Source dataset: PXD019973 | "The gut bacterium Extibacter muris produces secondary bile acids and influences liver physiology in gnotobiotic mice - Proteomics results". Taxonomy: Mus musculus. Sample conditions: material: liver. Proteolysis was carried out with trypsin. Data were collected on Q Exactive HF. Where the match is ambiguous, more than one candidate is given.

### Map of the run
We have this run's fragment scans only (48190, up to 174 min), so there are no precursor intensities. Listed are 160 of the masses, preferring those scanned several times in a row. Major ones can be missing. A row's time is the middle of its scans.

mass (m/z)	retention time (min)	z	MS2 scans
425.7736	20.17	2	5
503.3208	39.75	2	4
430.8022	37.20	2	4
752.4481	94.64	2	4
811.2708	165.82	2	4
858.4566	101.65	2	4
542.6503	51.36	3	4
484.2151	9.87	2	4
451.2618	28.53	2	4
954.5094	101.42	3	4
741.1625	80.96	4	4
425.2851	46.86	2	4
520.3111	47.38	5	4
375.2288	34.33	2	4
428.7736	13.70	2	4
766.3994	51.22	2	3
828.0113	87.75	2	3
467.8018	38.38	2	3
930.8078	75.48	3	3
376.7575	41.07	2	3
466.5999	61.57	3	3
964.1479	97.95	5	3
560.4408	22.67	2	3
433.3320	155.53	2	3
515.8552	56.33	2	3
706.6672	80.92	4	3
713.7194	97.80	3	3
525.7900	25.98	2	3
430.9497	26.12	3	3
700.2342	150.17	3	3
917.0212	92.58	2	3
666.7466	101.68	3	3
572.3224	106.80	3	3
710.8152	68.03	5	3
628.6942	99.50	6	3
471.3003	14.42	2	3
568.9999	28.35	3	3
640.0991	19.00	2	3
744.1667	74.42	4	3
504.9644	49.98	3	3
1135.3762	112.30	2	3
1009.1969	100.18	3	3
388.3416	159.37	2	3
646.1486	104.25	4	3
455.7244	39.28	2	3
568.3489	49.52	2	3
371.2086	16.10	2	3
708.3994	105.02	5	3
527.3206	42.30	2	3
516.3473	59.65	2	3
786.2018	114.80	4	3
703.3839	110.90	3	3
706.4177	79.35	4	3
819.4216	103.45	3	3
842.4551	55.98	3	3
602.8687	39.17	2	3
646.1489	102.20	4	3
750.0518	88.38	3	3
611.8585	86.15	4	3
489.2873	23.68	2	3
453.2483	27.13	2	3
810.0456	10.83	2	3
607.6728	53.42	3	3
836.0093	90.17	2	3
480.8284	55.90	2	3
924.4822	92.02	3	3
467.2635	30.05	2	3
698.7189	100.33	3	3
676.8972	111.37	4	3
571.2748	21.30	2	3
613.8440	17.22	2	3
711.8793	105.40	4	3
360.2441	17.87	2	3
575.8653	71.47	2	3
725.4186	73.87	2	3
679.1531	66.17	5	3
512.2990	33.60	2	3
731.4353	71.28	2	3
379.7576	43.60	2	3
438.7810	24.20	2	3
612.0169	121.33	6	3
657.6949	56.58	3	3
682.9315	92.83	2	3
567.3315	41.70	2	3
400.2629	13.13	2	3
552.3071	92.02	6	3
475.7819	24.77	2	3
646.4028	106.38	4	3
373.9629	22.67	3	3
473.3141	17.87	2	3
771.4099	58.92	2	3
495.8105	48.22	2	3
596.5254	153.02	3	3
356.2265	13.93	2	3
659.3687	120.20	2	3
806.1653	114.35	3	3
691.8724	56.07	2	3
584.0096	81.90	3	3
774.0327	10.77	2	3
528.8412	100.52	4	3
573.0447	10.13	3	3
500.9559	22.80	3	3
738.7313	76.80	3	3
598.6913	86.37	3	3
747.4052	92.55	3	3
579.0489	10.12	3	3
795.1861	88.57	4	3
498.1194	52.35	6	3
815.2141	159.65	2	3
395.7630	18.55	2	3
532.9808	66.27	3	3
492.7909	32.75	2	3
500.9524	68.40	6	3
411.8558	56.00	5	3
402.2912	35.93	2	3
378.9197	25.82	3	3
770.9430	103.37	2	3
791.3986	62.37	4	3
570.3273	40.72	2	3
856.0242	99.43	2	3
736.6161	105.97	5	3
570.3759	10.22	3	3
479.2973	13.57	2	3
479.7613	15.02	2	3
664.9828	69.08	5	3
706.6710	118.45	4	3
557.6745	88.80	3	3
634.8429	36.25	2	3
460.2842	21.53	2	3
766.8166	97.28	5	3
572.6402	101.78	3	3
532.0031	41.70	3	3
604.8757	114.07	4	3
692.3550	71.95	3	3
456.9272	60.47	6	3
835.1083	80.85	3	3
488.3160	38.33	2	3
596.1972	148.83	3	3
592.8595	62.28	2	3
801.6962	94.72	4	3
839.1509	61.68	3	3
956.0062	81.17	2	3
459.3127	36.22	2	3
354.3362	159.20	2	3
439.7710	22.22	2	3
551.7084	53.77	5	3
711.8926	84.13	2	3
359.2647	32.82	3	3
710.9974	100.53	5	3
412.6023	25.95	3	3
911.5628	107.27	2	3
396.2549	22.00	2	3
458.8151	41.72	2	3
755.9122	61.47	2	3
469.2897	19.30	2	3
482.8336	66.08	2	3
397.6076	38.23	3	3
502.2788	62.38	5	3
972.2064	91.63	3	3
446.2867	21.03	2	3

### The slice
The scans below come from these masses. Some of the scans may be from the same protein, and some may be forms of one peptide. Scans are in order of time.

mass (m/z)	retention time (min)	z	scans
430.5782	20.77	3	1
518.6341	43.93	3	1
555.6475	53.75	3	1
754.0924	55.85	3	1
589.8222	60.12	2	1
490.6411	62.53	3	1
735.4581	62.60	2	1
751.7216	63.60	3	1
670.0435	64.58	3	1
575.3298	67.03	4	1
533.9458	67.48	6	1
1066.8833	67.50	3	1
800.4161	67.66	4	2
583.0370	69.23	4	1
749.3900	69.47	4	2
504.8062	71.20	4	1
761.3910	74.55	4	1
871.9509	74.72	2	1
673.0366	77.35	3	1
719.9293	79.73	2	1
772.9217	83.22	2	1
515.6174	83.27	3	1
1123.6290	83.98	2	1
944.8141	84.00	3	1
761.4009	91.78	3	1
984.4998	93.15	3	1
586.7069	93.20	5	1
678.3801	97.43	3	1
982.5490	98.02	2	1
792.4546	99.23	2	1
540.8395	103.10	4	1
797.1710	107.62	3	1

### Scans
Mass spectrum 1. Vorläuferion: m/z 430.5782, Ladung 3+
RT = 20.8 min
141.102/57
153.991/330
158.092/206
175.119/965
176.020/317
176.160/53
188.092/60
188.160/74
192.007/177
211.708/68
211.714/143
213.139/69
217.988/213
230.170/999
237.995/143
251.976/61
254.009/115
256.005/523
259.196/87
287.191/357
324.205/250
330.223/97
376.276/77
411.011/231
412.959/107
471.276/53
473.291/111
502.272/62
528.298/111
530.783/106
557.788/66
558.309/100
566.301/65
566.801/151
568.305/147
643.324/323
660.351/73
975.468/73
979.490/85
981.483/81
ID: [TMT6plex]-GPSGDK[TMT6plex]DR
Posterior probability: 99%
Source protein: Cystathionine beta-synthase (Cbs, Q91WT9)
Annotation: 158.092: y1-NH3 | 175.119: y1 | 230.170: cleaved tag | 259.196: a1 | 287.191: b1 | 324.205: y3^2 | 471.276: b3 | 502.272: y7^2 | 528.298: b4 | 558.309: b7^2 | 643.324: b5

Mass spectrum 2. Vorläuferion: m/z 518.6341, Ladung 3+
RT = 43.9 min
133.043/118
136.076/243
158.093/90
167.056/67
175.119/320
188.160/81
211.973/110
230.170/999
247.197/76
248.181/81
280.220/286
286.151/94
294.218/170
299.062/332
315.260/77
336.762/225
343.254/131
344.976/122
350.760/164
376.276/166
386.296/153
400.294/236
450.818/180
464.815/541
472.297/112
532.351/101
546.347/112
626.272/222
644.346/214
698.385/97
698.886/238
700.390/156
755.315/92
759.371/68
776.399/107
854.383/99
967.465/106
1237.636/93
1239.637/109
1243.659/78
ID: [TMT6plex]-K[TMT6plex]LVEYC[Carbamidomethyl]QR
Posterior probability: 99%
Source protein: Cytosolic 10-formyltetrahydrofolate dehydrogenase (Aldh1l1, Q8R0Y6)
Annotation: 133.043: imm C(cam) | 136.076: imm Y | 158.093: y1-NH3 | 175.119: y1 | 230.170: cleaved tag | 286.151: y2-NH3 | 294.218: b1^2 | 350.760: b2^2 | 400.294: b3^2 | 464.815: b4^2 | 546.347: b5^2 | 626.272: y4 | 755.315: y5 | 854.383: y6 | 967.465: y7

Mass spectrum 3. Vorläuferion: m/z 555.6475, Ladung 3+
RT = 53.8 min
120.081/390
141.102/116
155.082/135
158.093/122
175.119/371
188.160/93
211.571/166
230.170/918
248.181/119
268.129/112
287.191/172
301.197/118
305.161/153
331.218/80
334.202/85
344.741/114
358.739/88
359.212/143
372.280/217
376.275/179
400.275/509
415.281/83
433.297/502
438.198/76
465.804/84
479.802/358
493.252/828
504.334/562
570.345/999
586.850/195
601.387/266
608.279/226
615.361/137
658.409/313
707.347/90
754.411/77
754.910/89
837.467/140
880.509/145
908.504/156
ID: [TMT6plex]-EK[TMT6plex]IEVN[Deamidated]GNFR
Posterior probability: 90%
Source protein: a variant or close relative of Major urinary protein 11 (Mup11, P04938)
Annotation: 120.081: imm F | 158.093: y1-NH3 | 175.119: y1 | 230.170: cleaved tag | 305.161: y2-NH3 | 331.218: a1 | 358.739: b2^2 | 359.212: b1 | 415.281: b3^2 | 479.802: b4^2 | 493.252: y4 | 586.850: b6^2 | 608.279: y5 | 615.361: b7^2 | 707.347: y6

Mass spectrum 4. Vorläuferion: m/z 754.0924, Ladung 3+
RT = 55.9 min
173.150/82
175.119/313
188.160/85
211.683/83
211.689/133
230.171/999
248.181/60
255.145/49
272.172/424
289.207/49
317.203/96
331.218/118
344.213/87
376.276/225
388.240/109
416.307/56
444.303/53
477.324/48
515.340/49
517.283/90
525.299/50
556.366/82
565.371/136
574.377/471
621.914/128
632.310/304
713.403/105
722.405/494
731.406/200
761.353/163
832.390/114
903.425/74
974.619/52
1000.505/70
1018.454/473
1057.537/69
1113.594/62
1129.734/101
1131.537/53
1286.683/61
ID: [TMT6plex]-SAEDEAADLPTK[TMT6plex]PTK[TMT6plex]
Posterior probability: 99%
Source protein: PEST proteolytic signal-containing nuclear protein (Pcnp, Q6P8I4)
Annotation: 230.171: cleaved tag | 289.207: a1 | 317.203: b1 | 376.276: y1 | 388.240: b2 | 477.324: y2 | 517.283: b3 | 556.366: y3-H2O | 565.371: y6^2 | 574.377: y3 | 621.914: y7^2 | 632.310: b4 | 761.353: b5 | 832.390: b6 | 903.425: b7 | 1018.454: b8 | 1129.734: y6 | 1131.537: b9

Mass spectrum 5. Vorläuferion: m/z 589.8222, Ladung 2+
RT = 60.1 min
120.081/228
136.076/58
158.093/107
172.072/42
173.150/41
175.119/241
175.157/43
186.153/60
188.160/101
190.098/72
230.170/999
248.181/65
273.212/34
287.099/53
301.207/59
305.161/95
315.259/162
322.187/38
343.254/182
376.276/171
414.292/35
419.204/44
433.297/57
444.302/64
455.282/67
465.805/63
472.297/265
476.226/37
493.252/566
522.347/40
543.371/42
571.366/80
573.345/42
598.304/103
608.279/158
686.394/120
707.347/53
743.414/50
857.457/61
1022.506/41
Against scan 3, the neutral mass is about 486.29 Da lighter. Shared peaks include scan 3's y1, y4, y5 and y6.
ID: [TMT6plex]-IEVN[Deamidated]GNFR
Posterior probability: 99%
Source protein: a variant or close relative of Major urinary protein 11 (Mup11, P04938)
Annotation: 120.081: imm F | 158.093: y1-NH3 | 172.072: int. GN | 175.119: y1 | 230.170: cleaved tag | 287.099: int. N[Deamidated]GN | 305.161: y2-NH3 | 315.259: a1 | 322.187: y2 | 343.254: b1 | 419.204: y3-NH3 | 444.302: a2 | 472.297: b2 | 476.226: y4-NH3 | 493.252: y4 | 543.371: a3 | 571.366: b3 | 608.279: y5 | 686.394: b4 | 707.347: y6 | 743.414: b5 | 857.457: b6

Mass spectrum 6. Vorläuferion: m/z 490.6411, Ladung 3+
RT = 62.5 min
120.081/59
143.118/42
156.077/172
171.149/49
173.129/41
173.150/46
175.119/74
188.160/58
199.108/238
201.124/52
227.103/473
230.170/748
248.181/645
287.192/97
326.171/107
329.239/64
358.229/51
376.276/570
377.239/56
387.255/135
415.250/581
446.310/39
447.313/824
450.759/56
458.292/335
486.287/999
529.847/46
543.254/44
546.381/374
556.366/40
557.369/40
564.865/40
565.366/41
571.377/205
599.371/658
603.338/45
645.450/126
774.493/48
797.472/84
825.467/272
ID: [TMT6plex]-GQALPEVVAK[TMT6plex]
Posterior probability: 99%
Source protein: Cytosolic 10-formyltetrahydrofolate dehydrogenase (Aldh1l1, Q8R0Y6)
Annotation: 199.108: int. PE-CO | 227.103: int. PE | 230.170: cleaved tag | 287.192: b1 | 326.171: int. PEV | 376.276: y1 | 387.255: a2 | 415.250: b2 | 447.313: y2 | 458.292: a3 | 486.287: b3 | 546.381: y3 | 571.377: a4 | 599.371: b4 | 645.450: y4 | 774.493: y5 | 797.472: a6 | 825.467: b6

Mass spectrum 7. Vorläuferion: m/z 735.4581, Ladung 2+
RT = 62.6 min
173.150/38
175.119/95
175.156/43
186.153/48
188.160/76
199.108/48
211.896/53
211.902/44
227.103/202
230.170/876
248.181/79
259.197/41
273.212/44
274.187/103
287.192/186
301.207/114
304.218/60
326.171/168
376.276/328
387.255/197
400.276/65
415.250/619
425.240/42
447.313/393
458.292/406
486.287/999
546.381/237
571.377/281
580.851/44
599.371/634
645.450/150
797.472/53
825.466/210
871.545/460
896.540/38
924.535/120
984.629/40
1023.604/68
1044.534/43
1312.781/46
The same neutral mass as scan 6, at another charge and at about the same time. Shared peaks include that scan's b2, b3, b4, b6, y1, y2, y3 and y4.
ID: [TMT6plex]-GQALPEVVAK[TMT6plex]
Posterior probability: 99%
Source protein: Cytosolic 10-formyltetrahydrofolate dehydrogenase (Aldh1l1, Q8R0Y6)
Annotation: 199.108: int. PE-CO | 227.103: int. PE | 230.170: cleaved tag | 259.197: a1 | 287.192: b1 | 326.171: int. PEV | 376.276: y1 | 387.255: a2 | 415.250: b2 | 425.240: int. PEVV | 447.313: y2 | 458.292: a3 | 486.287: b3 | 546.381: y3 | 571.377: a4 | 599.371: b4 | 645.450: y4 | 797.472: a6 | 825.466: b6 | 871.545: y6 | 896.540: a7 | 924.535: b7 | 984.629: y7 | 1023.604: b8

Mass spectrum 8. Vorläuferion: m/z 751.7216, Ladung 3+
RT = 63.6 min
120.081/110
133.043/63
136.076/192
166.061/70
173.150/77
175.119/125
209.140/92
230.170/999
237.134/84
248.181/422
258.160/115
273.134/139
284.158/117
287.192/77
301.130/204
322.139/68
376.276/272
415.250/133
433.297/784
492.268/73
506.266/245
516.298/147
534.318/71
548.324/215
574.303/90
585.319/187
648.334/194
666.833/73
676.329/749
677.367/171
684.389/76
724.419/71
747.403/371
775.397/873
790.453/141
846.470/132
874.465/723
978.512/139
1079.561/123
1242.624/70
ID: [TMT6plex]-GQTC[Carbamidomethyl]VVHYTGMLEDGK[TMT6plex]
Posterior probability: 99%
Source protein: Peptidyl-prolyl cis-trans isomerase FKBP1A (Fkbp1a, P26883)
Annotation: 133.043: imm C(cam) | 136.076: imm Y | 209.140: int. VH-CO | 230.170: cleaved tag | 237.134: int. VH | 273.134: int. HY-CO | 287.192: b1 | 301.130: int. HY | 322.139: int. YTG | 376.276: y1 | 415.250: b2 | 433.297: y2 | 506.266: b7^2 | 516.298: b3 | 548.324: y3 | 648.334: a4 | 666.833: b10^2 | 676.329: b4 | 677.367: y4 | 747.403: a5 | 775.397: b5 | 790.453: y5 | 846.470: a6 | 874.465: b6 | 978.512: y7 | 1079.561: y8 | 1242.624: y9

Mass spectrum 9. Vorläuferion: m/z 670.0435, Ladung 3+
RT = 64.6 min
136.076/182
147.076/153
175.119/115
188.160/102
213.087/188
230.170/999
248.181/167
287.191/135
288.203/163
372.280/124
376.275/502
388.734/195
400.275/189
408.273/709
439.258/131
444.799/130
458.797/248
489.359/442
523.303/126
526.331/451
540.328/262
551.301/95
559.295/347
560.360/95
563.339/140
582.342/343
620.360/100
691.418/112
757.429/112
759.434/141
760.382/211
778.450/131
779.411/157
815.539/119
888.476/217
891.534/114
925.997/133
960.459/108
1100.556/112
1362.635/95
ID: [TMT6plex]-GLYGREPDLSSDIK[TMT6plex]
Posterior probability: 99%
Source protein: Major urinary protein 11 (Mup11, P04938) (or a close relative)
Annotation: 136.076: imm Y | 230.170: cleaved tag | 287.191: b1 | 372.280: a2 | 376.275: y1 | 388.734: b5^2 | 400.275: b2 | 489.359: y2 | 559.295: b8^2 | 563.339: b3 | 620.360: b4 | 691.418: y4 | 759.434: b5-NH3 | 760.382: b12^2 | 778.450: y5 | 888.476: b6-NH3 | 891.534: y6 | 1100.556: b8-NH3

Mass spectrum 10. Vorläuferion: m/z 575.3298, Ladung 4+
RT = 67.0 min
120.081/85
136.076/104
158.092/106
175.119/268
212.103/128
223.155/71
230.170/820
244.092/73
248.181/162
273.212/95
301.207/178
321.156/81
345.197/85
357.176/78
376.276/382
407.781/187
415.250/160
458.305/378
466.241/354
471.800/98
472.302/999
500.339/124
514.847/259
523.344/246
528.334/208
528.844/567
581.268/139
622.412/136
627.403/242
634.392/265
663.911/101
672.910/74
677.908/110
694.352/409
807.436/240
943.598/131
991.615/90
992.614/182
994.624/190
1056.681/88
ID: [TMT6plex]-LK[TMT6plex]NEIPNSHILDQYR
Posterior probability: 99%
Source protein: Cystathionine beta-synthase (Cbs, Q91WT9)
Annotation: 136.076: imm Y | 158.092: y1-NH3 | 175.119: y1 | 212.103: int. PN | 230.170: cleaved tag | 244.092: int. NE | 321.156: y2-NH3 | 357.176: int. NEI | 407.781: b3^2 | 466.241: y3 | 472.302: b4^2 | 528.844: b5^2 | 581.268: y4 | 634.392: b7^2 | 677.908: b8^2 | 694.352: y5 | 807.436: y6 | 943.598: b4 | 1056.681: b5

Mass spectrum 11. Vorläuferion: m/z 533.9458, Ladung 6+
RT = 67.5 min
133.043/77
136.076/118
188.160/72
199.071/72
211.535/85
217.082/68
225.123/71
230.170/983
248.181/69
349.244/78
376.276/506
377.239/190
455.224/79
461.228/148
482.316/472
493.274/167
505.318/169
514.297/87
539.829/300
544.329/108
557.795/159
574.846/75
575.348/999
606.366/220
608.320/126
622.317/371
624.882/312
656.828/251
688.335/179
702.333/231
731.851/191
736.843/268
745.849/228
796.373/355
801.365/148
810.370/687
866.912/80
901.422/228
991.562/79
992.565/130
ID: [TMT6plex]-FHTVRDEEC[Carbamidomethyl]SELSMVADK[TMT6plex]TEK[TMT6plex]
Posterior probability: 99%
Source protein: Major urinary protein 11 (Mup11, P04938) (or a close relative)
Annotation: 133.043: imm C(cam) | 199.071: int. SE-H2O | 217.082: int. SE | 230.170: cleaved tag | 349.244: a1 | 376.276: y1 | 377.239: b1 | 482.316: y4^2 | 493.274: b6^2 | 505.318: y2 | 514.297: b2 | 539.829: y5^2 | 544.329: int. ADK[TMT6plex] | 557.795: b7^2 | 575.348: y6^2 | 606.366: y3 | 622.317: b8^2 | 624.882: y7^2 | 702.333: b9^2 | 736.843: b10-H2O^2 | 745.849: b10^2 | 801.365: b11-H2O^2 | 810.370: b11^2 | 866.912: b12^2 | 901.422: b13-H2O^2

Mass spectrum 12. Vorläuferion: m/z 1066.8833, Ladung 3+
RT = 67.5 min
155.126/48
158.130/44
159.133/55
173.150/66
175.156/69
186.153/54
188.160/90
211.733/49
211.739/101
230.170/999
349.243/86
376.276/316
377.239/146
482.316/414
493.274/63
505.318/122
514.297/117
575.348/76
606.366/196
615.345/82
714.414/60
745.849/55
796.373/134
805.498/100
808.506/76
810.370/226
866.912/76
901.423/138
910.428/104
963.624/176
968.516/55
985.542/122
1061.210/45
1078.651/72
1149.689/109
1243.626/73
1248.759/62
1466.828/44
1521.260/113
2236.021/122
The same neutral mass as scan 11, at another charge and at about the same time. Recurring here: scan 11's b10^2, b11^2, b12^2, y1, y2, y3, y4^2 and y6^2.
ID: [TMT6plex]-FHTVRDEEC[Carbamidomethyl]SELSMVADK[TMT6plex]TEK[TMT6plex]
Posterior probability: 99%
Source protein: Major urinary protein 11 (Mup11, P04938) (or a close relative)
Annotation: 230.170: cleaved tag | 349.243: a1 | 376.276: y1 | 377.239: b1 | 482.316: y4^2 | 493.274: b6^2 | 505.318: y2 | 514.297: b2 | 575.348: y6^2 | 606.366: y3 | 615.345: b3 | 714.414: b4 | 745.849: b10^2 | 810.370: b11^2 | 866.912: b12^2 | 901.423: b13-H2O^2 | 910.428: b13^2 | 963.624: y4 | 968.516: b6-NH3 | 985.542: b6 | 1061.210: parent-NH3^3 | 1078.651: y5 | 1149.689: y6 | 1243.626: b8 | 1248.759: y7 | 1466.828: y9 | 2236.021: b17

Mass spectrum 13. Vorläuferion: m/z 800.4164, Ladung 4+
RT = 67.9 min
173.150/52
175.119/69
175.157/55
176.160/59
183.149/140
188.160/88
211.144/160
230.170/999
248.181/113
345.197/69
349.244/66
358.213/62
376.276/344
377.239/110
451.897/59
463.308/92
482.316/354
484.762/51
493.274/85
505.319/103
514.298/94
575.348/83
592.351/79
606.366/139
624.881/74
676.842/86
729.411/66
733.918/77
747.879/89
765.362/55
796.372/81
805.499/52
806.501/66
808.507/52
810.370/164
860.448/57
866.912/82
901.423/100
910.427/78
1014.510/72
The same neutral mass as scan 11, at another charge and at about the same time. The peaks in common include scan 11's b11^2, b12^2, y1, y2, y3, y4^2, y6^2 and y7^2.
ID: [TMT6plex]-FHTVRDEEC[Carbamidomethyl]SELSMVADK[TMT6plex]TEK[TMT6plex]
Posterior probability: 99%
Source protein: Major urinary protein 11 (Mup11, P04938) (or a close relative)
Annotation: 230.170: cleaved tag | 349.244: a1 | 376.276: y1 | 377.239: b1 | 482.316: y4^2 | 484.762: b6-NH3^2 | 493.274: b6^2 | 505.319: y2 | 514.298: b2 | 575.348: y6^2 | 606.366: y3 | 624.881: y7^2 | 733.918: y9^2 | 810.370: b11^2 | 866.912: b12^2 | 901.423: b13-H2O^2 | 910.427: b13^2

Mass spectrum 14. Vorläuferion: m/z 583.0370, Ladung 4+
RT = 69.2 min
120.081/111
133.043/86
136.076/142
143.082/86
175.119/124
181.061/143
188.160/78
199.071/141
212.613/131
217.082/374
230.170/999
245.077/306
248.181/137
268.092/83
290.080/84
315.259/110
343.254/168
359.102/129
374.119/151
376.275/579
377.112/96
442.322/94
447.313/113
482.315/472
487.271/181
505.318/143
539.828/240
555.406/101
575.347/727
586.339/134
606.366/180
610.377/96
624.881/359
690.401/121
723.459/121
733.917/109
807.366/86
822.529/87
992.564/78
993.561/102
Compared with scan 12, the neutral mass is about 869.51 Da lighter. Recurring here: that scan's y1, y2, y3, y4^2 and y6^2. Shifted by that mass: that scan's b8 to 374.119 (b3 here).
ID: DEEC[Carbamidomethyl]SELSMVADK[TMT6plex]TEK[TMT6plex]
Posterior probability: 99%
Source protein: Major urinary protein 11 (Mup11, P04938) (or a close relative)
Annotation: 133.043: imm C(cam) | 217.082: a2 | 230.170: cleaved tag | 245.077: b2 | 290.080: int. EC[Carbamidomethyl] | 359.102: int. EC[Carbamidomethyl]S-H2O | 374.119: b3 | 376.275: y1 | 377.112: int. EC[Carbamidomethyl]S | 482.315: y4^2 | 505.318: y2 | 539.828: y5^2 | 575.347: y6^2 | 606.366: y3 | 624.881: y7^2 | 690.401: y8^2 | 733.917: y9^2

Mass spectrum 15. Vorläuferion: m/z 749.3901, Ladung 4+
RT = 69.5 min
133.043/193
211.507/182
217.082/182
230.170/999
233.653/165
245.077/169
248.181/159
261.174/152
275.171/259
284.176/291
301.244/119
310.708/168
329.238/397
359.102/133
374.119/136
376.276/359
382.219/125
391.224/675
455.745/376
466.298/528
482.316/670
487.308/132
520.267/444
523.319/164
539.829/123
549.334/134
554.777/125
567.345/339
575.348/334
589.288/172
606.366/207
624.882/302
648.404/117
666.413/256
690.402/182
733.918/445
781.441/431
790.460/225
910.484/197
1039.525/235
Against scan 14, the neutral mass is about 665.41 Da heavier. Shared peaks include that scan's y1, y3, y4^2, y5^2, y6^2, y7^2, y8^2 and y9^2. Moved by the same mass: that scan's b2 to 910.484 (b6 here), b3 to 1039.525 (b7 here).
ID: [TMT6plex]-VHTVDEEC[Carbamidomethyl]SELSMVADK[TMT6plex]TEK[TMT6plex]
Posterior probability: 99%
Source protein: a variant or close relative of Major urinary protein 11 (Mup11, P04938)
Annotation: 133.043: imm C(cam) | 217.082: int. SE | 230.170: cleaved tag | 233.653: b2^2 | 245.077: int. DE | 275.171: b3-H2O^2 | 284.176: b3^2 | 301.244: a1 | 329.238: b1 | 374.119: int. DEE | 376.276: y1 | 382.219: b5-H2O^2 | 391.224: b5^2 | 455.745: b6^2 | 466.298: b2 | 482.316: y4^2 | 487.308: y2-H2O | 520.267: b7^2 | 539.829: y5^2 | 549.334: b3-H2O | 567.345: b3 | 575.348: y6^2 | 606.366: y3 | 624.882: y7^2 | 648.404: b4-H2O | 666.413: b4 | 690.402: y8^2 | 733.918: y9^2 | 781.441: b5 | 790.460: y10^2 | 910.484: b6 | 1039.525: b7

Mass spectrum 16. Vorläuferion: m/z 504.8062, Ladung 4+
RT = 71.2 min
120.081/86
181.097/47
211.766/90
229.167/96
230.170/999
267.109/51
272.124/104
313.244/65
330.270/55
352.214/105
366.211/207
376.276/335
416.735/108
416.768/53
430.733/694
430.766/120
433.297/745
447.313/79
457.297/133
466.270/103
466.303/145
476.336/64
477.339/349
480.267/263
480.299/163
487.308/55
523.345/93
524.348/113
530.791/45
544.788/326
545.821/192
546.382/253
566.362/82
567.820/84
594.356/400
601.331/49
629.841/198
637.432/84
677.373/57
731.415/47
ID: [TMT6plex]-NLHHEVELGVLLGK[TMT6plex]
Posterior probability: 99%
Source protein: Oxaloacetate tautomerase FAHD1, mitochondrial (Fahd1, Q8R0F8)
Annotation: 230.170: cleaved tag | 267.109: int. HE | 366.211: b4^2 | 376.276: y1 | 430.733: b5^2 | 433.297: y2 | 457.297: b2 | 480.267: b6^2 | 544.788: b7^2 | 546.382: y3 | 566.362: a3 | 594.356: b3 | 601.331: b8^2 | 629.841: b9^2 | 731.415: b4

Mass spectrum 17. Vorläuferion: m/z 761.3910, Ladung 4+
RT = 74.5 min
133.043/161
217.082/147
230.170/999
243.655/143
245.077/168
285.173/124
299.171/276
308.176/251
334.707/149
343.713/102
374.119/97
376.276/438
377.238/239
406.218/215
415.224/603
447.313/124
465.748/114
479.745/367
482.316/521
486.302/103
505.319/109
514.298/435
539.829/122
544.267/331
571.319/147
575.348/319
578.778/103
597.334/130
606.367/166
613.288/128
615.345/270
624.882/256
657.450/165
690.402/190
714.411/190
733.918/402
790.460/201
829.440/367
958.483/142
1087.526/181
Against scan 14, the neutral mass is about 713.42 Da heavier. Shared peaks include that scan's y2, y3, y4^2, y5^2, y6^2, y7^2, y8^2 and y9^2. Moved by the same mass: that scan's b2 to 958.483 (b6 here), b3 to 1087.526 (b7 here).
ID: [TMT6plex]-FHTVDEEC[Carbamidomethyl]SELSMVADK[TMT6plex]TEK[TMT6plex]
Posterior probability: 99%
Source protein: a variant or close relative of Major urinary protein 11 (Mup11, P04938)
Annotation: 133.043: imm C(cam) | 217.082: int. SE | 230.170: cleaved tag | 245.077: int. DE | 299.171: b3-H2O^2 | 308.176: b3^2 | 374.119: int. DEE | 376.276: y1 | 377.238: b1 | 406.218: b5-H2O^2 | 415.224: b5^2 | 479.745: b6^2 | 482.316: y4^2 | 486.302: a2 | 505.319: y2 | 514.298: b2 | 539.829: y5^2 | 544.267: b7^2 | 575.348: y6^2 | 597.334: b3-H2O | 606.367: y3 | 615.345: b3 | 624.882: y7^2 | 690.402: y8^2 | 714.411: b4 | 733.918: y9^2 | 790.460: y10^2 | 829.440: b5 | 958.483: b6 | 1087.526: b7

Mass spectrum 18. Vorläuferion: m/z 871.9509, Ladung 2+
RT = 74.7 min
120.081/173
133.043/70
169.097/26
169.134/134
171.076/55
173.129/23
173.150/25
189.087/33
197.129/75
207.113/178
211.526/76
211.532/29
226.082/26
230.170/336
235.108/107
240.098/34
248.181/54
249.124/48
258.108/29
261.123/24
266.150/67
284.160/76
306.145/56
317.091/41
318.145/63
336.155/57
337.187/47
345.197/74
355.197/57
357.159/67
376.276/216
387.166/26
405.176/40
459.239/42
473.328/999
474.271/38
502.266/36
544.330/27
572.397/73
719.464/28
ID: SFTSSC[Carbamidomethyl]PVSAFVPK[TMT6plex]
Posterior probability: 85%
Source protein: Oxaloacetate tautomerase FAHD1, mitochondrial (Fahd1, Q8R0F8)
Annotation: 120.081: imm F | 133.043: imm C(cam) | 169.134: int. PV-CO | 171.076: int. TS-H2O | 189.087: int. TS | 197.129: int. PV | 207.113: a2 | 230.170: cleaved tag | 235.108: b2 | 249.124: int. FT | 266.150: int. PVS-H2O | 284.160: int. PVS | 306.145: int. SAF | 318.145: b3-H2O | 336.155: b3 | 355.197: int. PVSA | 357.159: int. C[Carbamidomethyl]PV | 376.276: y1 | 405.176: b4-H2O | 473.328: y2 | 502.266: int. PVSAF | 572.397: y3 | 719.464: y4

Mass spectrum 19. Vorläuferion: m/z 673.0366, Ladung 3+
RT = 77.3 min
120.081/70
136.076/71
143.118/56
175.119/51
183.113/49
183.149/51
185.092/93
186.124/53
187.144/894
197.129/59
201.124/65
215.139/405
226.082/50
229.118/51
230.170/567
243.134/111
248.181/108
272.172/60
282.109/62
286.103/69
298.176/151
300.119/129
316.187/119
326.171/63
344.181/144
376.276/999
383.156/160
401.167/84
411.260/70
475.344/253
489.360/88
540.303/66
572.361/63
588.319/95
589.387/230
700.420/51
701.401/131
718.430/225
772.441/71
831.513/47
ID: TITLEVEPSDTIENVK[TMT6plex]
Posterior probability: 90%
Source protein: Ubiquitin-ribosomal protein eS31 fusion protein (Rps27a, P62983) (or a close relative)
Annotation: 185.092: int. PS | 187.144: a2 | 197.129: b2-H2O | 201.124: int. EV-CO | 215.139: b2 | 229.118: int. EV | 230.170: cleaved tag | 243.134: int. LE | 282.109: int. PSD-H2O | 298.176: b3-H2O | 300.119: int. PSD | 316.187: b3 | 326.171: int. VEP | 344.181: int. TLE | 376.276: y1 | 401.167: int. PSDT | 411.260: b4-H2O | 475.344: y2 | 540.303: b5-H2O | 572.361: y3-NH3 | 589.387: y3 | 700.420: y4-H2O | 701.401: y4-NH3 | 718.430: y4 | 831.513: y5

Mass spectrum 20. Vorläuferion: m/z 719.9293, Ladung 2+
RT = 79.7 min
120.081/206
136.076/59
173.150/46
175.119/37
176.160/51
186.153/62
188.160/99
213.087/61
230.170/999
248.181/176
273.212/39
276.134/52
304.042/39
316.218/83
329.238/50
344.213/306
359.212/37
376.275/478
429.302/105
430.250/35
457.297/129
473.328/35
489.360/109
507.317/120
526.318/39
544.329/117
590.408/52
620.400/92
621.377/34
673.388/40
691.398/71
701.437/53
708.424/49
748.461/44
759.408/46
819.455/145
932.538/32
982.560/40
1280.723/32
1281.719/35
ID: [TMT6plex]-NISFQIMK[TMT6plex]
Posterior probability: 99%
Source protein: Sulfotransferase 2A8 (Sult2a8, Q8BGL3)
Annotation: 120.081: imm F | 230.170: cleaved tag | 276.134: int. FQ | 316.218: a1 | 344.213: b1 | 376.275: y1 | 429.302: a2 | 457.297: b2 | 507.317: y2 | 526.318: b3-H2O | 544.329: b3 | 620.400: y3 | 673.388: b4-H2O | 691.398: b4 | 748.461: y4 | 819.455: b5 | 932.538: b6 | 982.560: y6

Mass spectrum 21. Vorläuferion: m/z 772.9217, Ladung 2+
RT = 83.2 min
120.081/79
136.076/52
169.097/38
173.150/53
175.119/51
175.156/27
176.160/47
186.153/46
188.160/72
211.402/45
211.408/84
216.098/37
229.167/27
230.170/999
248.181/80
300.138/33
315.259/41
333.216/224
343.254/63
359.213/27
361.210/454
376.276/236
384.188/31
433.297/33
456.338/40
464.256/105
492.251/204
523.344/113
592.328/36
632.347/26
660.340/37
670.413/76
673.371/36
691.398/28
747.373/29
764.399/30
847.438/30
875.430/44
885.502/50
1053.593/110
ID: [TMT6plex]-MMPASQFFK[TMT6plex]
Posterior probability: 99%
Source protein: Cytosolic 10-formyltetrahydrofolate dehydrogenase (Aldh1l1, Q8R0Y6)
Annotation: 120.081: imm F | 169.097: int. PA | 216.098: int. SQ | 230.170: cleaved tag | 300.138: int. MPA | 333.216: a1 | 361.210: b1 | 376.276: y1 | 384.188: int. PASQ | 464.256: a2 | 492.251: b2 | 523.344: y2 | 632.347: a4 | 660.340: b4 | 670.413: y3 | 747.373: b5 | 847.438: a6 | 875.430: b6 | 885.502: y5 | 1053.593: y7

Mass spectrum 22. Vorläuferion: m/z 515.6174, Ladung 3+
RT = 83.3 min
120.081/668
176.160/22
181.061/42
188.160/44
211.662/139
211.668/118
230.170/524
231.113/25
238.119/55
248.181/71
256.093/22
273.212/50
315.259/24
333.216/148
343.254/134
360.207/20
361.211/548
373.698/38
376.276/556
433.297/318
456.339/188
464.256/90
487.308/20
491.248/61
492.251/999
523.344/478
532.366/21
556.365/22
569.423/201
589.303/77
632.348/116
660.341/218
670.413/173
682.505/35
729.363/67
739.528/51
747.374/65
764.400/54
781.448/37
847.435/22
The same neutral mass as scan 21, at another charge and at about the same time. The peaks in common include that scan's b1, b2, b4, b5, y1, y2 and y3.
ID: [TMT6plex]-MMPASQFFK[TMT6plex]
Posterior probability: 99%
Source protein: Cytosolic 10-formyltetrahydrofolate dehydrogenase (Aldh1l1, Q8R0Y6)
Annotation: 120.081: imm F | 230.170: cleaved tag | 333.216: a1 | 361.211: b1 | 376.276: y1 | 464.256: a2 | 492.251: b2 | 523.344: y2 | 589.303: b3 | 632.348: a4 | 660.341: b4 | 670.413: y3 | 729.363: b5-H2O | 747.374: b5 | 781.448: y4-NH3

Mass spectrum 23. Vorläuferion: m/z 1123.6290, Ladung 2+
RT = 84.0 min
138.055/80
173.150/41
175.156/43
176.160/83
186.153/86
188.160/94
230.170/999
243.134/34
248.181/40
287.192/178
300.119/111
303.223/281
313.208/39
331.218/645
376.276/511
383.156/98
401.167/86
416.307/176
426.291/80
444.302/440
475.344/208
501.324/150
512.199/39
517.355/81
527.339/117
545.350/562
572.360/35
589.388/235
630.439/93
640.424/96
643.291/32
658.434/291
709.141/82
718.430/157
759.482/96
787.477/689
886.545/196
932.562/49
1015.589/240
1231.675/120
Against scan 19, the neutral mass is about 229.16 Da heavier. Recurring here: that scan's y1, y2, y3 and y4. Shifted by that mass: that scan's b2 to 444.302, b3 to 545.350.
ID: [TMT6plex]-TITLEVEPSDTIENVK[TMT6plex]
Posterior probability: 99%
Source protein: Ubiquitin-ribosomal protein eS31 fusion protein (Rps27a, P62983) (or a close relative)
Annotation: 230.170: cleaved tag | 243.134: int. LE | 300.119: int. PSD | 303.223: a1 | 331.218: b1 | 376.276: y1 | 401.167: int. PSDT | 416.307: a2 | 426.291: b2-H2O | 444.302: b2 | 475.344: y2 | 517.355: a3 | 527.339: b3-H2O | 545.350: b3 | 572.360: y3-NH3 | 589.388: y3 | 630.439: a4 | 640.424: b4-H2O | 643.291: int. PSDTIE | 658.434: b4 | 718.430: y4 | 759.482: a5 | 787.477: b5 | 886.545: b6 | 932.562: y6 | 1015.589: b7 | 1231.675: y9

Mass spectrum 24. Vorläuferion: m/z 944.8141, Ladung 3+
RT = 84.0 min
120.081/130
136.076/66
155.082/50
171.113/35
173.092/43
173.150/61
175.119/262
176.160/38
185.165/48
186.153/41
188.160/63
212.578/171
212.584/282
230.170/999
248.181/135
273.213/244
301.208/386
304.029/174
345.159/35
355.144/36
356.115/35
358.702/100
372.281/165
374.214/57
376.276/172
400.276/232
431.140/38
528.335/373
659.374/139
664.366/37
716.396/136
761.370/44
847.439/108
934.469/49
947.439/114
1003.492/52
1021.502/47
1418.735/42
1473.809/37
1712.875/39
ID: [TMT6plex]-AVQMGMSSVFFNK[TMT6plex]GENC[Carbamidomethyl]IAAGR
Posterior probability: 99%
Source protein: Cytosolic 10-formyltetrahydrofolate dehydrogenase (Aldh1l1, Q8R0Y6)
Annotation: 120.081: imm F | 175.119: y1 | 230.170: cleaved tag | 273.213: a1 | 301.208: b1 | 345.159: int. C[Carbamidomethyl]IA | 372.281: a2 | 374.214: y4 | 400.276: b2 | 528.335: b3 | 659.374: b4 | 716.396: b5 | 761.370: y7 | 847.439: b6 | 934.469: b7 | 947.439: y9 | 1003.492: b8-H2O | 1021.502: b8 | 1418.735: y11 | 1712.875: y13

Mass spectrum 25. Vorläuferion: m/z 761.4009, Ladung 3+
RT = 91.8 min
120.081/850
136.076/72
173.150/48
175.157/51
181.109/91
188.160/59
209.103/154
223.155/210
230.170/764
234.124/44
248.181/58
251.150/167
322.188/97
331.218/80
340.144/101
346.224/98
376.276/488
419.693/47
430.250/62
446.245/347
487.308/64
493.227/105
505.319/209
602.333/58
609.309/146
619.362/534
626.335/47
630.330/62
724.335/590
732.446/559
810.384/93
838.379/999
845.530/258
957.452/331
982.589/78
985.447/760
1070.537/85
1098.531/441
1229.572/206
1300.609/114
ID: [TMT6plex]-TDYDNFLMAHLINEK[TMT6plex]
Posterior probability: 99%
Source protein: Major urinary protein 11 (Mup11, P04938) (or a close relative)
Annotation: 120.081: imm F | 136.076: imm Y | 181.109: int. AH-CO | 209.103: int. AH | 223.155: int. HL-CO | 230.170: cleaved tag | 251.150: int. HL | 322.188: int. AHL | 331.218: b1 | 340.144: int. MAH | 376.276: y1 | 446.245: b2 | 487.308: y2-H2O | 505.319: y2 | 602.333: y3-NH3 | 609.309: b3 | 619.362: y3 | 724.335: b4 | 732.446: y4 | 810.384: a5 | 838.379: b5 | 845.530: y5 | 957.452: a6 | 982.589: y6 | 985.447: b6 | 1070.537: a7 | 1098.531: b7 | 1229.572: b8 | 1300.609: b9

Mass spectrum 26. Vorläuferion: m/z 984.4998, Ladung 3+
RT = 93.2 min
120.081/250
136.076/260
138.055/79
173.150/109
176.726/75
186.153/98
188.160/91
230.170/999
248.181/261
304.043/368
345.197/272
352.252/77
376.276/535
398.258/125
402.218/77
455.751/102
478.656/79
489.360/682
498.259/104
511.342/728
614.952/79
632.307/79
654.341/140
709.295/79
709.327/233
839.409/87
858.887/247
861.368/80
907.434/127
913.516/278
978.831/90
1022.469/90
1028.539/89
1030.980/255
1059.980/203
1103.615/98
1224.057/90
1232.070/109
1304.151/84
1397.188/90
ID: [TMT6plex]-DGETFQLMGLYGREPDLSSDIK[TMT6plex] with a sodium ion in place of a proton (+21.982 Da); the site is not settled
Posterior probability: 40%
Source protein: Major urinary protein 11 (Mup11, P04938) (or a close relative), if the peptide is right
Annotation: 120.081: imm F | 136.076: imm Y | 230.170: cleaved tag | 345.197: b1 | 376.276: y1 | 402.218: b2 | 489.360: y2 | 632.307: b4 | 907.434: b6 | 978.831: parent-NH3^3 | 1022.469: b16-NH3^2 | 1030.980: b16^2 | 1103.615: y8 | 1232.070: b20^2 | 1304.151: y21^2

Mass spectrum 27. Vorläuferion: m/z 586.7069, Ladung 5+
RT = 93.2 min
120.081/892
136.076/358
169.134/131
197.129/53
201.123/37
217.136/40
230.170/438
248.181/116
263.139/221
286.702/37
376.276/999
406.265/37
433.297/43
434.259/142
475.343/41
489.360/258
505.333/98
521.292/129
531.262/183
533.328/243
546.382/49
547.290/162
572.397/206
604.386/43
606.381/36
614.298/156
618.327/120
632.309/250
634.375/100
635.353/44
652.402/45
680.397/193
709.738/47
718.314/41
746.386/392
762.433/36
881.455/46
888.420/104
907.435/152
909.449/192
ID: [TMT6plex]-DGETFQLMGLYGREPDLSSDIK[TMT6plex]
Posterior probability: 90%
Source protein: Major urinary protein 11 (Mup11, P04938) (or a close relative)
Annotation: 120.081: imm F | 136.076: imm Y | 201.123: int. LS | 230.170: cleaved tag | 376.276: y1 | 489.360: y2 | 531.262: b3 | 604.386: y3 | 614.298: b4-H2O | 632.309: b4 | 907.435: b6

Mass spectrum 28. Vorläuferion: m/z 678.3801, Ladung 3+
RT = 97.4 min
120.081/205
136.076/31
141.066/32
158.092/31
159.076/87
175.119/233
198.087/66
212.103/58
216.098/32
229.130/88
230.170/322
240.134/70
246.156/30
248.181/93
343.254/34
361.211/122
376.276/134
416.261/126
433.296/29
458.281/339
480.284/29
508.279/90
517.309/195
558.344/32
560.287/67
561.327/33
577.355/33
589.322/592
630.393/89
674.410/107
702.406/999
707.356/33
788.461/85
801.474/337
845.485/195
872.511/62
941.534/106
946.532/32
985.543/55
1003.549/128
ID: [TMT6plex]-LDMLVASAGTGGTITGIAR
Posterior probability: 99%
Source protein: Cystathionine beta-synthase (Cbs, Q91WT9)
Annotation: 141.066: int. AS-H2O | 158.092: y1-NH3 | 159.076: int. AS | 175.119: y1 | 198.087: int. SAG-H2O | 216.098: int. SAG | 229.130: y2-NH3 | 230.170: cleaved tag | 246.156: y2 | 343.254: b1 | 416.261: y4 | 458.281: b2 | 517.309: y5 | 561.327: a3 | 589.322: b3 | 630.393: y6 | 674.410: a4 | 702.406: b4 | 788.461: y8 | 801.474: b5 | 845.485: y9 | 872.511: b6 | 941.534: b7-H2O | 946.532: y10 | 985.543: y11-H2O | 1003.549: y11

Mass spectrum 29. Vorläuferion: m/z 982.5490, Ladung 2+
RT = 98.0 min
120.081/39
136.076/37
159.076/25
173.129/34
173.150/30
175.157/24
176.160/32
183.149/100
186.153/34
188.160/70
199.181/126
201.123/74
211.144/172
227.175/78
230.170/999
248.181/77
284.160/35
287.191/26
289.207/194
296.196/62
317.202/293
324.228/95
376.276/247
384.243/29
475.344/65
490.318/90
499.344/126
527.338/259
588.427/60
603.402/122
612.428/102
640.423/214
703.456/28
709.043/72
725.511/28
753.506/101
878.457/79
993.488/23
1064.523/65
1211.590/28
ID: [TMT6plex]-SPLIIFADC[Carbamidomethyl]DLNK[TMT6plex]
Posterior probability: 99%
Source protein: Cytosolic 10-formyltetrahydrofolate dehydrogenase (Aldh1l1, Q8R0Y6)
Annotation: 120.081: imm F | 183.149: int. PL-CO | 199.181: int. LI-CO | 211.144: int. PL | 227.175: int. LI | 230.170: cleaved tag | 289.207: a1 | 317.202: b1 | 324.228: int. PLI | 376.276: y1 | 490.318: y2 | 499.344: a3 | 527.338: b3 | 603.402: y3 | 612.428: a4 | 640.423: b4 | 725.511: a5 | 753.506: b5 | 878.457: y5 | 993.488: y6 | 1064.523: y7 | 1211.590: y8

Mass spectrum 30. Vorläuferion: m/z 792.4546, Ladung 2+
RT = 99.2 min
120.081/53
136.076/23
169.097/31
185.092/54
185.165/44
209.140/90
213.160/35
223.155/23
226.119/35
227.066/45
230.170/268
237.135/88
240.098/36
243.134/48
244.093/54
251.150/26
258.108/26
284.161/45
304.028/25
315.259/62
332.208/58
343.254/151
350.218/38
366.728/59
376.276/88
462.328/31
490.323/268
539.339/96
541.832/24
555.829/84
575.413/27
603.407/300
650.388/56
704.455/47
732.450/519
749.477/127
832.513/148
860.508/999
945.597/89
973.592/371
ID: [TMT6plex]-LFLEQIHVLEN
Posterior probability: 99%
Source protein: Major urinary protein 11 (Mup11, P04938) (or a close relative)
Annotation: 120.081: imm F | 185.165: int. VL-CO | 209.140: int. HV-CO | 213.160: int. VL | 223.155: int. IH-CO | 230.170: cleaved tag | 237.135: int. HV | 240.098: int. EQ-H2O | 243.134: int. LE | 244.093: y2-H2O | 251.150: int. IH | 258.108: int. EQ | 315.259: a1 | 343.254: b1 | 350.218: int. IHV | 462.328: a2 | 490.323: b2 | 555.829: b7^2 | 575.413: a3 | 603.407: b3 | 704.455: a4 | 732.450: b4 | 832.513: a5 | 860.508: b5 | 945.597: a6 | 973.592: b6

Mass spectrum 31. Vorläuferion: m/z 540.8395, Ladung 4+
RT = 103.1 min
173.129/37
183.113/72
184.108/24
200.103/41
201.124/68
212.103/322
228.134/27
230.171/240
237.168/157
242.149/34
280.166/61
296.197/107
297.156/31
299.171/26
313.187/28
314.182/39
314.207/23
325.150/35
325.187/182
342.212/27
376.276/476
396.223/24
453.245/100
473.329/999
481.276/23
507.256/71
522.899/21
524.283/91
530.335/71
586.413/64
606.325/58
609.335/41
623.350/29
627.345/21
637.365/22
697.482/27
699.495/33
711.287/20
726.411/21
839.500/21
ID: VTIAQGGVLPNIQAVLLPK[TMT6plex]
Posterior probability: 99%
Source protein: Histone H2AX (H2ax, P27661) (or a close relative)
Annotation: 173.129: a2 | 183.113: b2-H2O | 184.108: int. PN-CO | 200.103: int. AQ | 201.124: b2 | 212.103: int. PN | 228.134: int. NI | 230.171: cleaved tag | 237.168: y2^2 | 242.149: int. IQ | 296.197: b3-H2O | 299.171: int. QAV | 313.187: int. IAQ | 314.207: b3 | 325.187: int. LPN | 376.276: y1 | 453.245: int. PNIQ | 473.329: y2 | 524.283: int. PNIQA | 586.413: y3 | 609.335: b7-H2O | 623.350: int. PNIQAV | 627.345: b7 | 699.495: y4 | 726.411: b8 | 839.500: b9

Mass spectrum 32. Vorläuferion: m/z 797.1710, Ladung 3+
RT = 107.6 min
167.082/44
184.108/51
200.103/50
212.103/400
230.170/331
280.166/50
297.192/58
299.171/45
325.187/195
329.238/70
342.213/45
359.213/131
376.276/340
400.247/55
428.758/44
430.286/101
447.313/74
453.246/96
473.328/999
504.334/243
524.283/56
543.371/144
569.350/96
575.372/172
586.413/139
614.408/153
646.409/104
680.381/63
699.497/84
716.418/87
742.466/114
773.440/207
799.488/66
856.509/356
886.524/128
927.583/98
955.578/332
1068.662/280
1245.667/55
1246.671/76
Relative to scan 31, this peptide measures about 229.16 Da heavier. Recurring here: scan 31's y1, y2, y3 and y4. Shifted by that mass: scan 31's b2 to 430.286, b3 to 543.371, b7 to 856.509, b8 to 955.578, b9 to 1068.662.
ID: [TMT6plex]-VTIAQGGVLPNIQAVLLPK[TMT6plex]
Posterior probability: 99%
Source protein: Histone H2AX (H2ax, P27661) (or a close relative)
Annotation: 184.108: int. PN-CO | 200.103: int. AQ | 212.103: int. PN | 230.170: cleaved tag | 299.171: int. QAV | 325.187: int. LPN | 329.238: b1 | 376.276: y1 | 430.286: b2 | 453.246: int. PNIQ | 473.328: y2 | 524.283: int. PNIQA | 543.371: b3 | 586.413: y3 | 614.408: b4 | 699.497: y4 | 742.466: b5 | 799.488: b6 | 856.509: b7 | 927.583: a8 | 955.578: b8 | 1068.662: b9
Looks chimeric with: [TMT6plex]-EPLFGISTGNIITGLAAGAK[TMT6plex]/3 at m/z 796.80, with 447.313: y2 | 504.334: y3 | 569.350: b3 | 575.372: y4 | 646.409: y5 | 716.418: b4 | 773.440: b5 | 886.524: b6 | 1245.667: b10

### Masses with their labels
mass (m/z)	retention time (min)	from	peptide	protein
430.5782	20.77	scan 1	[TMT6plex]-GPSGDK[TMT6plex]DR	Cbs
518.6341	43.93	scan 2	[TMT6plex]-K[TMT6plex]LVEYC[Carbamidomethyl]QR	Aldh1l1
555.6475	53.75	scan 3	[TMT6plex]-EK[TMT6plex]IEVN[Deamidated]GNFR	a variant or close relative of Mup11
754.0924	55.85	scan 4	[TMT6plex]-SAEDEAADLPTK[TMT6plex]PTK[TMT6plex]	Pcnp
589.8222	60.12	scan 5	[TMT6plex]-IEVN[Deamidated]GNFR	a variant or close relative of Mup11
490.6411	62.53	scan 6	[TMT6plex]-GQALPEVVAK[TMT6plex]	Aldh1l1
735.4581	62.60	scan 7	[TMT6plex]-GQALPEVVAK[TMT6plex]	Aldh1l1
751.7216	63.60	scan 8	[TMT6plex]-GQTC[Carbamidomethyl]VVHYTGMLEDGK[TMT6plex]	Fkbp1a
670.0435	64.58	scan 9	[TMT6plex]-GLYGREPDLSSDIK[TMT6plex]	Mup11 (or a close relative)
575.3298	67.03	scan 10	[TMT6plex]-LK[TMT6plex]NEIPNSHILDQYR	Cbs
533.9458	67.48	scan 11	[TMT6plex]-FHTVRDEEC[Carbamidomethyl]SELSMVADK[TMT6plex]TEK[TMT6plex]	Mup11 (or a close relative)
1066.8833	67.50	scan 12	[TMT6plex]-FHTVRDEEC[Carbamidomethyl]SELSMVADK[TMT6plex]TEK[TMT6plex]	Mup11 (or a close relative)
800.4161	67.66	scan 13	[TMT6plex]-FHTVRDEEC[Carbamidomethyl]SELSMVADK[TMT6plex]TEK[TMT6plex]	Mup11 (or a close relative)
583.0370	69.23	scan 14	DEEC[Carbamidomethyl]SELSMVADK[TMT6plex]TEK[TMT6plex]	Mup11 (or a close relative)
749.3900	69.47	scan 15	[TMT6plex]-VHTVDEEC[Carbamidomethyl]SELSMVADK[TMT6plex]TEK[TMT6plex]	a variant or close relative of Mup11
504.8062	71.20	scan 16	[TMT6plex]-NLHHEVELGVLLGK[TMT6plex]	Fahd1
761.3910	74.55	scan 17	[TMT6plex]-FHTVDEEC[Carbamidomethyl]SELSMVADK[TMT6plex]TEK[TMT6plex]	a variant or close relative of Mup11
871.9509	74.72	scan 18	SFTSSC[Carbamidomethyl]PVSAFVPK[TMT6plex]	Fahd1
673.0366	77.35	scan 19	TITLEVEPSDTIENVK[TMT6plex]	Rps27a (or a close relative)
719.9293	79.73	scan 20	[TMT6plex]-NISFQIMK[TMT6plex]	Sult2a8
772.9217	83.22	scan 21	[TMT6plex]-MMPASQFFK[TMT6plex]	Aldh1l1
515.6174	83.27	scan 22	[TMT6plex]-MMPASQFFK[TMT6plex]	Aldh1l1
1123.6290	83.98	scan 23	[TMT6plex]-TITLEVEPSDTIENVK[TMT6plex]	Rps27a (or a close relative)
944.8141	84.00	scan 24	[TMT6plex]-AVQMGMSSVFFNK[TMT6plex]GENC[Carbamidomethyl]IAAGR	Aldh1l1
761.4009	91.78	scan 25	[TMT6plex]-TDYDNFLMAHLINEK[TMT6plex]	Mup11 (or a close relative)
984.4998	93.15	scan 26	[TMT6plex]-DGETFQLMGLYGREPDLSSDIK[TMT6plex], carrying a sodium ion in place of a proton (+21.982 Da) at an undetermined site (only a guess)	Mup11 (or a close relative), if the peptide is right
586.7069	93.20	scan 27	[TMT6plex]-DGETFQLMGLYGREPDLSSDIK[TMT6plex]	Mup11 (or a close relative)
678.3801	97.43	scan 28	[TMT6plex]-LDMLVASAGTGGTITGIAR	Cbs
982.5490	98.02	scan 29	[TMT6plex]-SPLIIFADC[Carbamidomethyl]DLNK[TMT6plex]	Aldh1l1
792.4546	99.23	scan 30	[TMT6plex]-LFLEQIHVLEN	Mup11 (or a close relative)
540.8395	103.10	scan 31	VTIAQGGVLPNIQAVLLPK[TMT6plex]	H2ax (or a close relative)
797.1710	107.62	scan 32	[TMT6plex]-VTIAQGGVLPNIQAVLLPK[TMT6plex]	H2ax (or a close relative)

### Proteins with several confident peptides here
- Scans 1, 10 and 28: 3 peptides of Cystathionine beta-synthase (Cbs, Q91WT9). These scans cover residues 31-38, 207-221 and 245-263 of its 561 residues.
- Scans 2, 6, 7, 21, 22, 24 and 29: 5 peptides of Cytosolic 10-formyltetrahydrofolate dehydrogenase (Aldh1l1, Q8R0Y6). These scans cover residues 63-72, 299-307, 678-712 and 757-764 of its 902 residues.
- Scans 3, 5, 9, 11, 12, 13, 14, 15, 17, 25, 27 and 30: 10 peptides of Major urinary protein 11 (Mup11, P04938) or of its close relatives. Scan 26 may belong here too.
- Scans 16 and 18: 2 peptides of Oxaloacetate tautomerase FAHD1, mitochondrial (Fahd1, Q8R0F8). These scans cover residues 64-77 and 121-134 of its 221 residues.